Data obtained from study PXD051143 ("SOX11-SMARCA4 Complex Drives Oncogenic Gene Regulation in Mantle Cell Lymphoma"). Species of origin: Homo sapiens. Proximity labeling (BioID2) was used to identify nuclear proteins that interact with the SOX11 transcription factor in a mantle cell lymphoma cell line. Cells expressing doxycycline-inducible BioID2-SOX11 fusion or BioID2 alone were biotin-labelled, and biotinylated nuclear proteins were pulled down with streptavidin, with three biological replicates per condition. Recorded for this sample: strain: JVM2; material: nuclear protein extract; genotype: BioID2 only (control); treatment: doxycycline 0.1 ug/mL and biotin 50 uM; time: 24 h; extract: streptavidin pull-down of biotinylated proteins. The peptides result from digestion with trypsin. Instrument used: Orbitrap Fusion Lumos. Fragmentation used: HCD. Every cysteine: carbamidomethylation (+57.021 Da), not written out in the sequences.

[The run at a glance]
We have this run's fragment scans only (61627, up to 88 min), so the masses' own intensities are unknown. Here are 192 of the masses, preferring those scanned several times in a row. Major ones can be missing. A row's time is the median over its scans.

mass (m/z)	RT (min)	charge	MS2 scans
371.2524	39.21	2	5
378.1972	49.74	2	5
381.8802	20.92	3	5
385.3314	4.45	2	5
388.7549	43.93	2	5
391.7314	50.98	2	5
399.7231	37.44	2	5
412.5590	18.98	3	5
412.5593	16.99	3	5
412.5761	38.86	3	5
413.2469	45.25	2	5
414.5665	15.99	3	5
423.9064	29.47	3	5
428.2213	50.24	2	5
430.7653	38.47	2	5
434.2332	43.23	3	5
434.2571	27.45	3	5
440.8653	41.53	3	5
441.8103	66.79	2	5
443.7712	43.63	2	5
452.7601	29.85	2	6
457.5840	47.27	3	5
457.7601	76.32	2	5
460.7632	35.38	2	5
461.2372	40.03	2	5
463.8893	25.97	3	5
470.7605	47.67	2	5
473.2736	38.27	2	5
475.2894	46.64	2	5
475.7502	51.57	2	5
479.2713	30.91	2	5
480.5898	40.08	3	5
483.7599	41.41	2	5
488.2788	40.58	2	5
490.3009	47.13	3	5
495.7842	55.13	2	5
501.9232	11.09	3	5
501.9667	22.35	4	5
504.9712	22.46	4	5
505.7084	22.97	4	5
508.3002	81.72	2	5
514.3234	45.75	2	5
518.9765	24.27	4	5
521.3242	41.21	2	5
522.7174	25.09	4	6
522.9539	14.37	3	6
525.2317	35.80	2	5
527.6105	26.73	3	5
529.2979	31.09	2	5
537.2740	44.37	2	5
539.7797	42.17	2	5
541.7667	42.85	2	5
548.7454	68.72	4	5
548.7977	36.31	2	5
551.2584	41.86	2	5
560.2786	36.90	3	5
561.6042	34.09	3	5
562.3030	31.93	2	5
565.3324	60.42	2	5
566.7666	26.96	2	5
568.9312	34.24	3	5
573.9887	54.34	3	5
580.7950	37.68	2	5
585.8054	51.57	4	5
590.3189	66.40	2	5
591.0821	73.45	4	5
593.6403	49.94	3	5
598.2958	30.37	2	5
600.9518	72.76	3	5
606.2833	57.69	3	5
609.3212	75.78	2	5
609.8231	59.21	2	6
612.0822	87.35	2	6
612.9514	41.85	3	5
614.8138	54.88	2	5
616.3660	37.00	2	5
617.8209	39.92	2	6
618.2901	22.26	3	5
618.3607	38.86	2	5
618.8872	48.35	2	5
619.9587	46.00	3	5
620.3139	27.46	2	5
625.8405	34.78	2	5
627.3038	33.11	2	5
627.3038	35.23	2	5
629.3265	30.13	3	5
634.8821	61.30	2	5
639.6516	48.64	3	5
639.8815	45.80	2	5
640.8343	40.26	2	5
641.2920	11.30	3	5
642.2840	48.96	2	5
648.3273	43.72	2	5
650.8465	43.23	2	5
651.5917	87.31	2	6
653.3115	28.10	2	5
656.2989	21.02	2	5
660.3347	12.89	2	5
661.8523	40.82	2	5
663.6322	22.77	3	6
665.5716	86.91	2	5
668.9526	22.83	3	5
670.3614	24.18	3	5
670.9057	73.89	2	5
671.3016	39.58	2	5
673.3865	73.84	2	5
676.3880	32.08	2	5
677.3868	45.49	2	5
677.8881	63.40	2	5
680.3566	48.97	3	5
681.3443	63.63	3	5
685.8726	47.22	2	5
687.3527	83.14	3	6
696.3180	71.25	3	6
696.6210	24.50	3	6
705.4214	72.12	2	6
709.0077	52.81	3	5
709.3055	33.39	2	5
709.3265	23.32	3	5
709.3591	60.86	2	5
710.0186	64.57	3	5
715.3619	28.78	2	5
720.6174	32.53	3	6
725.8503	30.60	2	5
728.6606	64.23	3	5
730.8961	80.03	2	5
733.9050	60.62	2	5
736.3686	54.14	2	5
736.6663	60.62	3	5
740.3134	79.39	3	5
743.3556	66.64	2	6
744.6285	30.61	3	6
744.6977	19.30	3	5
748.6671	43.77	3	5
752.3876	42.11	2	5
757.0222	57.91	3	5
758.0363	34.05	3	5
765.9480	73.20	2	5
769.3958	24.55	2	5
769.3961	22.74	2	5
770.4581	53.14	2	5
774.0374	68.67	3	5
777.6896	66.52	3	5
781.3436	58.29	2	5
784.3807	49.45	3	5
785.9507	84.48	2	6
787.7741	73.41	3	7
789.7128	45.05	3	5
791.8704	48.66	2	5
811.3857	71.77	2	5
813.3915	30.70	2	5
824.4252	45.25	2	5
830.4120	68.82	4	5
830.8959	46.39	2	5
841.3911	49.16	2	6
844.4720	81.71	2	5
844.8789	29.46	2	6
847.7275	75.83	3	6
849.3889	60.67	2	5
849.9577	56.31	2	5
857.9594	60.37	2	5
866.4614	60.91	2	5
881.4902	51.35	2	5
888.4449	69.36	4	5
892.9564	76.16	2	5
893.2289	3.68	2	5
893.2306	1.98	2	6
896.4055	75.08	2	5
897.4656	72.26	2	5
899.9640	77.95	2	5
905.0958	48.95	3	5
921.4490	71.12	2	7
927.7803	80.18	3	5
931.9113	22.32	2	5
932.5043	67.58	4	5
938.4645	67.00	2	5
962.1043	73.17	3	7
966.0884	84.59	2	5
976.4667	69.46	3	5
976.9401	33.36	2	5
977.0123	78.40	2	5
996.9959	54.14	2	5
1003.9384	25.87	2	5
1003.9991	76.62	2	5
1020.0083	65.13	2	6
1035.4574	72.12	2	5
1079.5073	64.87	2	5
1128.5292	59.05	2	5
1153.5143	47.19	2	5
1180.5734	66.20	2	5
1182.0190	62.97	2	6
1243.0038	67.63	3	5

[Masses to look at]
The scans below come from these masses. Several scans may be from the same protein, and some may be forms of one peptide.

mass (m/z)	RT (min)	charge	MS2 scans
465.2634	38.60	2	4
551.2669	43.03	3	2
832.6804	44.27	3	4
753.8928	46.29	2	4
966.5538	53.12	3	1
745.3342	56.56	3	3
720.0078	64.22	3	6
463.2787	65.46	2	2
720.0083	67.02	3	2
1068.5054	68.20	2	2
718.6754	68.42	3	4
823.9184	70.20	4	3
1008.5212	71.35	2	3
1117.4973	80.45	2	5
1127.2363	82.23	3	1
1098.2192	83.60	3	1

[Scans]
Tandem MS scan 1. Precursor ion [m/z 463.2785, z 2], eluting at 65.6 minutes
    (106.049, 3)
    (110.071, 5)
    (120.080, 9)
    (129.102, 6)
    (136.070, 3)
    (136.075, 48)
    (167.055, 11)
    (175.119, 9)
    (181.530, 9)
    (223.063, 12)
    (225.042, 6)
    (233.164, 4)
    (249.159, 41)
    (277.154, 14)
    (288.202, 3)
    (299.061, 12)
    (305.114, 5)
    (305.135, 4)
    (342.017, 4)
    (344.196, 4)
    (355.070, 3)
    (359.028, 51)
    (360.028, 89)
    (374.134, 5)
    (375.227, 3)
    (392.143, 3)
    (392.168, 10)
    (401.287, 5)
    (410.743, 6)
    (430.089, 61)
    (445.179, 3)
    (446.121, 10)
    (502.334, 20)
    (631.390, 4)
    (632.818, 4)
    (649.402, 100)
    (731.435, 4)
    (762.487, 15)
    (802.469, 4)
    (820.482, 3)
Proposed peptide: YLFTLIR
Estimated probability: 99%
Also possible: none found
Assignments: y5 at 649.402, Y immonium at 136.075, a2 at 249.159, y4 at 502.334, y6 at 762.487, b2 at 277.154, y1 at 175.119, F immonium at 120.080, y3 at 401.287, y5-H2O at 631.390, y2 at 288.202

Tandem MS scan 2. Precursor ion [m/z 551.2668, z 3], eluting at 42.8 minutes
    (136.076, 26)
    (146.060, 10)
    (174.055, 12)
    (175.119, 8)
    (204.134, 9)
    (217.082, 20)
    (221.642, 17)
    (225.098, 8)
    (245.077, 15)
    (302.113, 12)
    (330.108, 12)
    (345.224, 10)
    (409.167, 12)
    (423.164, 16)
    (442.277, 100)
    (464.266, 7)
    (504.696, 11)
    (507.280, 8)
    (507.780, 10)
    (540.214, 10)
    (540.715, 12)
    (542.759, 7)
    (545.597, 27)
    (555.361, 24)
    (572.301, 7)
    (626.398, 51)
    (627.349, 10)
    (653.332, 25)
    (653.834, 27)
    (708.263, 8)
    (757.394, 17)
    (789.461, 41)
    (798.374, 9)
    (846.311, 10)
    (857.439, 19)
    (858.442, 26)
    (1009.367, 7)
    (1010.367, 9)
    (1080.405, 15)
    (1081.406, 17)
Proposed peptide: QW[Dioxidation]YESHYALPLGR
Estimated probability: 90%
Also possible: none found
Assignments: y4 at 442.277, y6 at 626.398, y7 at 789.461, y11++ isotope at 653.834, Y immonium at 136.076, y11++ at 653.332, y5 at 555.361, int. ES at 217.082, y4++ at 221.642, b8-NH3 isotope at 1081.406, b6-H2O++ at 423.164, b8-NH3 at 1080.405, b2-NH3 at 330.108, b8-H2O++ isotope at 540.715, b7-H2O++ at 504.696, b8-H2O++ at 540.214, b6-NH3 at 846.311, y3 at 345.224, b7-NH3 isotope at 1010.367, int. SH at 225.098, y1 at 175.119, b5-H2O at 708.263, y9++ at 507.280, b7-NH3 at 1009.367

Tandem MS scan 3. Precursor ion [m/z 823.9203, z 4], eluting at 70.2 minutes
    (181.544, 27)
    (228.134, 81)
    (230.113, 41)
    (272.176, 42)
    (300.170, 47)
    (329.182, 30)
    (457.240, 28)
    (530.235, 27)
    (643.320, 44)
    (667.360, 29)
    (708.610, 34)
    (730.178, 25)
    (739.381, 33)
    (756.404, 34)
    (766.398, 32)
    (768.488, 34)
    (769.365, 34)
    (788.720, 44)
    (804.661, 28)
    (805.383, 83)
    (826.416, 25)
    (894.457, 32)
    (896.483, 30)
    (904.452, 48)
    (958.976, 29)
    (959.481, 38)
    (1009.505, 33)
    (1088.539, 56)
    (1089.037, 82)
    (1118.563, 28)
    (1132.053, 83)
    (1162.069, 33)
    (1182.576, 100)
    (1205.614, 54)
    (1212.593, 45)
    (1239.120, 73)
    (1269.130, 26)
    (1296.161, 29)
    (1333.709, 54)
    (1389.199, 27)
Proposed peptide: not identified

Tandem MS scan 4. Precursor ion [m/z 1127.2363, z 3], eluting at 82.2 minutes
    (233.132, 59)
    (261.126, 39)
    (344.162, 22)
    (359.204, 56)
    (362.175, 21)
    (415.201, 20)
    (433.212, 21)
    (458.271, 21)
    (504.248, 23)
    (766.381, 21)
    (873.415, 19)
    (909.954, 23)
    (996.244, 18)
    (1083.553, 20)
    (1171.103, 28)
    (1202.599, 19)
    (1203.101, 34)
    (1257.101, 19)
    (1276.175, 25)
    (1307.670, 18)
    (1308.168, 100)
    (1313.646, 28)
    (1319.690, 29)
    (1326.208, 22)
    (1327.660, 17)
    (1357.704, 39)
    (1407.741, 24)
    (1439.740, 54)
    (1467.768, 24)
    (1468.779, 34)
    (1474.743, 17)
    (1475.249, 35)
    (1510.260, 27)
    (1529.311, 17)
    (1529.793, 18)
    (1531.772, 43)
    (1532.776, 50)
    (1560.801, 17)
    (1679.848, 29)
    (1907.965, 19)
Proposed peptide: M[Oxidation]ITAAYVPLPTYHNLFPDSM[Oxidation]TATQLLVPSR
Estimated probability: 40%
Also possible: none found
Assignments: a2 at 233.132, y3 at 359.204, y14 isotope at 1532.776, y14 at 1531.772, b2 at 261.126, y21++ isotope at 1203.101, y12 at 1319.690, b5 at 504.248, b3-H2O at 344.162, y4 at 458.271, b3 at 362.175, b4 at 433.212, b7 at 766.381, b4-H2O at 415.201, y21++ at 1202.599, y23++ at 1307.670, b13 at 1474.743

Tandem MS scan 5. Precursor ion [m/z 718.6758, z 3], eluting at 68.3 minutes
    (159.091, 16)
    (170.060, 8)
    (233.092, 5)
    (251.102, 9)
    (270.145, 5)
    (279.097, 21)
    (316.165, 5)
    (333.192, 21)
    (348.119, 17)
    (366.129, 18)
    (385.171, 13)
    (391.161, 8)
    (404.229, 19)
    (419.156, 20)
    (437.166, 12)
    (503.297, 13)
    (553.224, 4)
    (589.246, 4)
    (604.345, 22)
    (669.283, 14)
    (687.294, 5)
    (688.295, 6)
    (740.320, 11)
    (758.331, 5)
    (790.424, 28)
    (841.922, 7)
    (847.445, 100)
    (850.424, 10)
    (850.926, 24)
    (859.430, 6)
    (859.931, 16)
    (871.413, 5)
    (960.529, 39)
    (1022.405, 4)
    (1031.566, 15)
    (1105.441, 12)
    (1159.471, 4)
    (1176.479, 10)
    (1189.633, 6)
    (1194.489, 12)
Proposed peptide: YDSAPATDGSGTALGWTVAWK
Estimated probability: 99%
Also possible: none found
Assignments: y7 at 847.445, y8 at 960.529, y6 at 790.424, y5 at 604.345, b2 at 279.097, y2 at 333.192, b4-H2O at 419.156, y3 at 404.229, b3 at 366.129, b3-H2O at 348.119, W immonium at 159.091, y9 at 1031.566, int. PATD at 385.171, y4 at 503.297, b4 at 437.166, b13 at 1194.489, b12-H2O at 1105.441, b13-H2O at 1176.479, y17-H2O++ at 850.424, a2 at 251.102, y11 at 1189.633, y17++ at 859.430, b7-H2O at 688.295, int. PAT at 270.145, y2-NH3 at 316.165, b11 at 1022.405

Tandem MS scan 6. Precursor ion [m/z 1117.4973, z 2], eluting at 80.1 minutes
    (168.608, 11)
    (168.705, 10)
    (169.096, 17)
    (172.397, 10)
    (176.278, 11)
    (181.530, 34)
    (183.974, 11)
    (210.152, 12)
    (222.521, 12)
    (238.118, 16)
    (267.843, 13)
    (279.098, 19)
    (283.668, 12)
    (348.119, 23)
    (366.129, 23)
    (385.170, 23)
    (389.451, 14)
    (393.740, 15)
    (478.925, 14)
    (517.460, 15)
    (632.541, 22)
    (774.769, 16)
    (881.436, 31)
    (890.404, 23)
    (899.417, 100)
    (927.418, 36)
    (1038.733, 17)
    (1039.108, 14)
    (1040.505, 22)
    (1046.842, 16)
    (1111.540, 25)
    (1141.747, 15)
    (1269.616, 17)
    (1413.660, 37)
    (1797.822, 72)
Relative to scan 5, this peptide measures about 79.97 Da heavier. Shared peaks include that scan's b2 and b3. Shifted by that mass, divided by the ion's charge: scan 5's y7 to 927.418, y8 to 1040.505, y9 to 1111.540, y11 to 1269.616, y17++ to 899.417.
Proposed peptide: YDSAPATDGSGTALGWT[Phospho]VAWK
Estimated probability: 80%
Also possible: none found
Assignments: y17++ at 899.417, y17 at 1797.822, y13 at 1413.660, y7 at 927.418, y9 at 1111.540, int. PATD at 385.170, b3-H2O at 348.119, b3 at 366.129, y17-H2O++ at 890.404, y8 at 1040.505, b2 at 279.098, y11 at 1269.616, int. AP at 169.096

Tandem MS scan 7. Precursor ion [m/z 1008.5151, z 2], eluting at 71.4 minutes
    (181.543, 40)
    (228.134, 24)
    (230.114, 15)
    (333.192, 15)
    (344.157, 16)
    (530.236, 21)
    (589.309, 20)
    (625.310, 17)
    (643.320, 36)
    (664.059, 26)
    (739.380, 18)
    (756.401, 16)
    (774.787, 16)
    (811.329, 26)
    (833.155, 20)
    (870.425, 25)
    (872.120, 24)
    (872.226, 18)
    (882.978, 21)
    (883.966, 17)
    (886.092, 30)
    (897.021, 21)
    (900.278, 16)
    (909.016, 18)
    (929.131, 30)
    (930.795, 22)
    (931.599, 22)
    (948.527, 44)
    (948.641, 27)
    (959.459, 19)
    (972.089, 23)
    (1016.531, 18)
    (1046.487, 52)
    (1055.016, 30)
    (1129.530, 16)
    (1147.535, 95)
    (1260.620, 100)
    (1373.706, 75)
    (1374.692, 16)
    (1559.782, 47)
Proposed peptide: INTQWLLTSGT[Dehydrated]TEANAWK
Estimated probability: 40%
Also possible: INTQWLLTSGTT[Dehydrated]EANAWK [35%]; INTQWLLTSGTTE[Dehydrated]ANAWK [15%]
Assignments (best match): y12 at 1260.620, y11 at 1147.535, y13 at 1373.706, y10 at 1046.487, y14 at 1559.782, b5 at 643.320, b2 at 228.134, int. NTQW at 530.236, y5 at 589.309, y9 at 959.459, b6-NH3 at 739.380, b5-H2O at 625.310, b6 at 756.401, int. NTQ at 344.157, y11-H2O at 1129.530, int. TQ at 230.114, y2 at 333.192

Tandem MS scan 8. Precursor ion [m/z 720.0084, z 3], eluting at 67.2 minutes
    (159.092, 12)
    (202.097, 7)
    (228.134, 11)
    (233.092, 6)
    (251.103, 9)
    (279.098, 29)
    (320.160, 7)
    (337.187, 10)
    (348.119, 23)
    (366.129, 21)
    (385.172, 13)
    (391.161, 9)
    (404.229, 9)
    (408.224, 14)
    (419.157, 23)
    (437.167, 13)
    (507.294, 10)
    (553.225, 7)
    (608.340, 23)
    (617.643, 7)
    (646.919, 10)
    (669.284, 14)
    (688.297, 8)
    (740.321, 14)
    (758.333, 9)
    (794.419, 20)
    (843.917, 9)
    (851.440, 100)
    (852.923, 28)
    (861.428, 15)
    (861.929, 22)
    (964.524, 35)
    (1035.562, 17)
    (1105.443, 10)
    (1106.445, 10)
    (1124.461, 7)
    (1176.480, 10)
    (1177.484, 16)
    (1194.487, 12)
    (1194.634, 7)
Against scan 5, this peptide measures about 4.00 Da heavier. The peaks in common include scan 5's b2, b3, b4 and b13. Moved by the same mass: that scan's y2 to 337.187, y3 to 408.224, y4 to 507.294, y5 to 608.340, y6 to 794.419.
Proposed peptide: YDSAPATDGSGTALGWTVAW[Trp->Kynurenin]K
Estimated probability: 90%
Also possible: none found
Assignments: y7 at 851.440, y8 at 964.524, b2 at 279.098, b3-H2O at 348.119, b4-H2O at 419.157, y5 at 608.340, y17++ isotope at 861.929, b3 at 366.129, y6 at 794.419, y9 at 1035.562, y17++ at 861.428, y3 at 408.224, int. PATD at 385.172, b4 at 437.167, W immonium at 159.092, b13 at 1194.487, y4 at 507.294, b12-H2O isotope at 1106.445, y2 at 337.187, b13-H2O at 1176.480, b12-H2O at 1105.443, a2 at 251.103, b7-H2O at 688.297, y2-NH3 at 320.160

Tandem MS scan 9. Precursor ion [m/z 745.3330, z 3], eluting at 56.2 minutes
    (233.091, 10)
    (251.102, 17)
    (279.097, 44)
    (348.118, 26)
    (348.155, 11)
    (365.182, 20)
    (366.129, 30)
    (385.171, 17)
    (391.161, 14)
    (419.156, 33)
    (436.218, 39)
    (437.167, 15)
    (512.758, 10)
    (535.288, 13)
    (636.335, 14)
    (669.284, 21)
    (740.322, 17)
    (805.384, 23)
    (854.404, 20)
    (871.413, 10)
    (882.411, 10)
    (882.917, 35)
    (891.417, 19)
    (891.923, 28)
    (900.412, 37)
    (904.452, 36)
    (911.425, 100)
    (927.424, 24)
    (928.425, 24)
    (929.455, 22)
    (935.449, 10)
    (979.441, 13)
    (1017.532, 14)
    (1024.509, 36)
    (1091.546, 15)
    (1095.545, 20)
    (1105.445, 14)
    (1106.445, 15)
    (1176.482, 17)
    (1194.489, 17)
Compared with scan 5, the neutral mass is about 79.97 Da heavier. Shared peaks include that scan's b2, b3, b4 and b13.
Proposed peptide: YDSAPATDGSGTALGWT[Phospho]VAWK
Estimated probability: 65%
Also possible: none found
Assignments: b2 at 279.097, b4-H2O at 419.156, b3 at 366.129, b3-H2O at 348.118, y19-H3PO4++ at 929.455, int. PATD at 385.171, a2 at 251.102, b13 at 1194.489, b13-H2O at 1176.482, b4 at 437.167, b12-H2O isotope at 1106.445, b12-H2O at 1105.445

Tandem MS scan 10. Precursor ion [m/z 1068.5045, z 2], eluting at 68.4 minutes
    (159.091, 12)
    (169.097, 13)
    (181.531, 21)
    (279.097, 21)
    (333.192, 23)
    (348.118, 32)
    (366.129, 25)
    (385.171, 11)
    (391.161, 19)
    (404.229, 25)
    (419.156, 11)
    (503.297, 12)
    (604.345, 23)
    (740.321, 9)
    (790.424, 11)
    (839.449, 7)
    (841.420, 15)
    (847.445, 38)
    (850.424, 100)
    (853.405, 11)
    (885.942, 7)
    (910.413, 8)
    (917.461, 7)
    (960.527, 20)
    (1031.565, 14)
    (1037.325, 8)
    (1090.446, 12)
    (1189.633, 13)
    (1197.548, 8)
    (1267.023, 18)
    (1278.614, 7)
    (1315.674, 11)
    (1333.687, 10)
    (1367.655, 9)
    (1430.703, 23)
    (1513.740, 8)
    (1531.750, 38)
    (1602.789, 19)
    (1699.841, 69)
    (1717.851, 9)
Proposed peptide: no reliable match

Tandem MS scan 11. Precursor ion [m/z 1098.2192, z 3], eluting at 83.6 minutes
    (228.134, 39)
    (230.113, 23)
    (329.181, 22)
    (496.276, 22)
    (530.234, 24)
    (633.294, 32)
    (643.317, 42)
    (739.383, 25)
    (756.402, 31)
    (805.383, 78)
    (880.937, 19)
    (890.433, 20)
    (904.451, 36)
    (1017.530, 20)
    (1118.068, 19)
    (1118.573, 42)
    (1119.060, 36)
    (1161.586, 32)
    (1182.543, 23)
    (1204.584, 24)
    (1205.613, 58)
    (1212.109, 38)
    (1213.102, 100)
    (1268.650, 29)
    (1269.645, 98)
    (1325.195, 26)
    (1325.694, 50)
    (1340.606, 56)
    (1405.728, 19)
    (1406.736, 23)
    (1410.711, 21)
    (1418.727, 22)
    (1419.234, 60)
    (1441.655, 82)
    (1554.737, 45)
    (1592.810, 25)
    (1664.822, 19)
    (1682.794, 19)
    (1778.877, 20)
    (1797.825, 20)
Proposed peptide: INTQWLLTSGTTEANAWK[Lactyl]STLVGHDTFTK
Estimated probability: 40%
Also possible: none found
Assignments: y7 at 805.383, y11 at 1205.613, y10 at 1118.573, b5 at 643.317, b2 at 228.134, y8 at 904.451, b6 at 756.402, b6-NH3 at 739.383, int. NTQW at 530.234, y12 isotope at 1406.736, b3 at 329.181, y4 at 496.276, y9 at 1017.530, y12 at 1405.728

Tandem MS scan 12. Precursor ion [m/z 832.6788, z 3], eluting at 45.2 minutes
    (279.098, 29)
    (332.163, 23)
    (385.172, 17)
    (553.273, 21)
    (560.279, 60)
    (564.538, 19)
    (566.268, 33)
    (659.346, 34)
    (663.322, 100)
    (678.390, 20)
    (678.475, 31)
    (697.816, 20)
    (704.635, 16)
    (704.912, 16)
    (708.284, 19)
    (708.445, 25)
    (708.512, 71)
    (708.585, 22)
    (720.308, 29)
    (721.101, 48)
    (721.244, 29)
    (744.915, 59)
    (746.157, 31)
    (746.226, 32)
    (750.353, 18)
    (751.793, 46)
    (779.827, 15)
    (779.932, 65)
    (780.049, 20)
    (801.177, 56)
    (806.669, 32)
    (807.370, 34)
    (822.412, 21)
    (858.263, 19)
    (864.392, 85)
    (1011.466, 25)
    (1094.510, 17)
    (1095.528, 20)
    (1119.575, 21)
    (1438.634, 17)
Proposed peptide: GFGDGYN[Deamidated]GYGGGPGGGNFGGSPGYGGGR
Estimated probability: 35%
Also possible: GFGDGYNGYGGGPGGGN[Deamidated]FGGSPGYGGGR [25%]
Assignments (best match): y7 at 663.322, y10 at 864.392, y9 at 807.370, y6 at 566.268, y11 at 1011.466, y7++ at 332.163, y8 at 750.353

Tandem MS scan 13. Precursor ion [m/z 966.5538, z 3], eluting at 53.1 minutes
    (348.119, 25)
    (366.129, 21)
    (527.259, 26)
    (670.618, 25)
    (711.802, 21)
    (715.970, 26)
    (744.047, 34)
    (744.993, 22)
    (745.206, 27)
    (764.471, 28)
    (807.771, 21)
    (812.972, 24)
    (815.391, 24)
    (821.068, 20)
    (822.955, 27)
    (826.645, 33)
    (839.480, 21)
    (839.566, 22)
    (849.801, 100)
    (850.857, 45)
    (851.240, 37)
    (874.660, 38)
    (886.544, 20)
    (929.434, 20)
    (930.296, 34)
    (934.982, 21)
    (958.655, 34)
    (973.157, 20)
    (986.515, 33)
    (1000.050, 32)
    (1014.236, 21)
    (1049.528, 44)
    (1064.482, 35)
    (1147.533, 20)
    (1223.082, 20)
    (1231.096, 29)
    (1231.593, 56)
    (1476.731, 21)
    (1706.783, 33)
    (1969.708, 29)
Proposed peptide: unassigned

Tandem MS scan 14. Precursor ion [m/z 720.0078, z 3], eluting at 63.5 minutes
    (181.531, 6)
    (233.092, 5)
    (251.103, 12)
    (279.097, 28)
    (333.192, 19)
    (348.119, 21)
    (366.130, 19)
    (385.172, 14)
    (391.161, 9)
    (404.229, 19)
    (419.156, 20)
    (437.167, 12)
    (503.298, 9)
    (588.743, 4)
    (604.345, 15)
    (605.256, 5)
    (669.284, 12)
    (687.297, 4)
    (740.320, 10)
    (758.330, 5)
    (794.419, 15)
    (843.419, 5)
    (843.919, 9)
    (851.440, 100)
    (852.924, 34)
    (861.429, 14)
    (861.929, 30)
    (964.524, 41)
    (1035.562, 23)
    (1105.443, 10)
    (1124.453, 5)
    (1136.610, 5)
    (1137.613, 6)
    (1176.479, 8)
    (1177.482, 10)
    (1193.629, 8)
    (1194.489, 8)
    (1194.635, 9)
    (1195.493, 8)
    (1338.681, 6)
Same precursor as scan 8, but 4 min earlier. A modification may sit on another residue here, which would move the fragments between the two sites. Shared peaks include that scan's b3, b4, b13, y6, y7, y8, y9 and y17++.
Proposed peptide: YDSAPATDGSGTALGW[Trp->Kynurenin]TVAWK
Estimated probability: 90%
Also possible: none found
Assignments: y7 at 851.440, y8 at 964.524, b2 at 279.097, y9 at 1035.562, b3-H2O at 348.119, b4-H2O at 419.156, y3 at 404.229, b3 at 366.130, y2 at 333.192, y6 at 794.419, y5 at 604.345, y17++ at 861.429, int. PATD at 385.172, b4 at 437.167, a2 at 251.103, b12-H2O at 1105.443, b13-H2O isotope at 1177.482, y4 at 503.298, y11 isotope at 1194.635, b13 isotope at 1195.493, b13-H2O at 1176.479, b13 at 1194.489, y11 at 1193.629, y10 isotope at 1137.613, b6 at 605.256, y10 at 1136.610

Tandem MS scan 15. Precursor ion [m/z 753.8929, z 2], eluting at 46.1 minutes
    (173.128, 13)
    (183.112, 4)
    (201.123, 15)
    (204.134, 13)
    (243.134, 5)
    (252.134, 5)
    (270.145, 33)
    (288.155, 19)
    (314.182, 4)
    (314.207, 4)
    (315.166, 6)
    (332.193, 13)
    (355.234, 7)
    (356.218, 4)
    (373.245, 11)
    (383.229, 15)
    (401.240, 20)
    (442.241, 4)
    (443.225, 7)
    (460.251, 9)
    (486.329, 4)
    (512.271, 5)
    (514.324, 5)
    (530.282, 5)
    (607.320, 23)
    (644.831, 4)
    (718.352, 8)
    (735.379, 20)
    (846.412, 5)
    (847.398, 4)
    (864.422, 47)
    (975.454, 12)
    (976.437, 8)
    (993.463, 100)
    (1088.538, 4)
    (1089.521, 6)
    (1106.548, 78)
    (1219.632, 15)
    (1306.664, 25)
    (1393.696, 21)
Proposed peptide: ISSLLEEQFQQGK
Estimated probability: 99%
Also possible: none found
Assignments: y8 at 993.463, y9 at 1106.548, y7 at 864.422, b3-H2O at 270.145, y11 at 1306.664, y5 at 607.320, y12 at 1393.696, y6 at 735.379, b4 at 401.240, b3 at 288.155, y10 at 1219.632, b4-H2O at 383.229, b2 at 201.123, a2 at 173.128, y2 at 204.134, y3 at 332.193, y8-H2O at 975.454, a4 at 373.245, y4 at 460.251, y8-NH3 at 976.437, y6-NH3 at 718.352, y4-NH3 at 443.225, y3-NH3 at 315.166, y9-NH3 at 1089.521, int. LE at 243.134, y7-H2O at 846.412, b5 at 514.324, b2-H2O at 183.112, y11-H2O++ at 644.831, y9-H2O at 1088.538, y3-H2O at 314.182, int. SLL at 314.207, a5 at 486.329, int. LLE at 356.218, y7-NH3 at 847.398, y4-H2O at 442.241

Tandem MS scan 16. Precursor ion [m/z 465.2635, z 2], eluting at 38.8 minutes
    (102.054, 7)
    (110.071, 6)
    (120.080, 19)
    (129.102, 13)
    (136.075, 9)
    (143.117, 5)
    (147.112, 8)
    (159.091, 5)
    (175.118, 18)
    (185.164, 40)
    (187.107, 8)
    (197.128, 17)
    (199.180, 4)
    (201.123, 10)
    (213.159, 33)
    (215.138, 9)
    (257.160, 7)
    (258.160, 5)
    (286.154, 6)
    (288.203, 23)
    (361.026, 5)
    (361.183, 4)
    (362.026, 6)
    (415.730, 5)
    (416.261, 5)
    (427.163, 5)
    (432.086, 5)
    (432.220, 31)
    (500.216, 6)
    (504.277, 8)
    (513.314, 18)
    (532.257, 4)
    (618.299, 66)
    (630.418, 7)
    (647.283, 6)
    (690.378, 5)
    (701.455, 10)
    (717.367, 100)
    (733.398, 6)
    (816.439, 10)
Proposed peptide: LVVWAADR
Estimated probability: 99%
Also possible: none found
Assignments: y6 at 717.367, y5 at 618.299, a2 at 185.164, b2 at 213.159, y4 at 432.220, y1 at 175.118, y7 at 816.439, int. VW at 286.154, int. VW-CO at 258.160, W immonium at 159.091, y3 at 361.183

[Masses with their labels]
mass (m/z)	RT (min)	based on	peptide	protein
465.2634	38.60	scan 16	LVVWAADR	MCCC1
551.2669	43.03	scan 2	QW[Dioxidation]YESHYALPLGR	RPS8
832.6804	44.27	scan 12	GFGDGYN[Deamidated]GYGGGPGGGNFGGSPGYGGGR (only a guess)	HNRNPA2B1, if the peptide is right
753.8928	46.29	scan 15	ISSLLEEQFQQGK	RPS8
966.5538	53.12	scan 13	unassigned	-
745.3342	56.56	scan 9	YDSAPATDGSGTALGWT[Phospho]VAWK (uncertain)	Streptavidin (P22629) of Streptomyces avidinii, a contaminant, if the peptide is right
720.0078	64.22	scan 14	YDSAPATDGSGTALGW[Trp->Kynurenin]TVAWK	Streptavidin (P22629) of Streptomyces avidinii, a contaminant
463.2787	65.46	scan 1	YLFTLIR	NUP107
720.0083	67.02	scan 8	YDSAPATDGSGTALGWTVAW[Trp->Kynurenin]K	Streptavidin (P22629) of Streptomyces avidinii, a contaminant
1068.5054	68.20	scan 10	unassigned	-
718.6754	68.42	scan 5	YDSAPATDGSGTALGWTVAWK	Streptavidin (P22629) of Streptomyces avidinii, a contaminant
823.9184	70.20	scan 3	unassigned	-
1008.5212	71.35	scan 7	INTQWLLTSGT[Dehydrated]TEANAWK (site uncertain)	Streptavidin (P22629) of Streptomyces avidinii, a contaminant
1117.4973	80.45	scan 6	YDSAPATDGSGTALGWT[Phospho]VAWK (uncertain)	Streptavidin (P22629) of Streptomyces avidinii, a contaminant, if the peptide is right
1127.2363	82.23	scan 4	M[Oxidation]ITAAYVPLPTYHNLFPDSM[Oxidation]TATQLLVPSR (only a guess)	RBM39, if the peptide is right
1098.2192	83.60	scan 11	INTQWLLTSGTTEANAWK[Lactyl]STLVGHDTFTK (only a guess)	Streptavidin (P22629) of Streptomyces avidinii, a contaminant, if the peptide is right

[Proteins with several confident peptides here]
- Scans 2 and 15: 2 peptides of Small ribosomal subunit protein eS8 (RPS8, P62241). These scans cover residues 111-123 and 158-170 of its 208 residues.
- Scans 5, 7, 8 and 14: 2 peptides of Streptavidin (P22629, Streptomyces avidinii), a common contaminant. These scans cover residues 84-104 and 128-145 of its 183 residues. Scans 6, 9 and 11 may belong here too.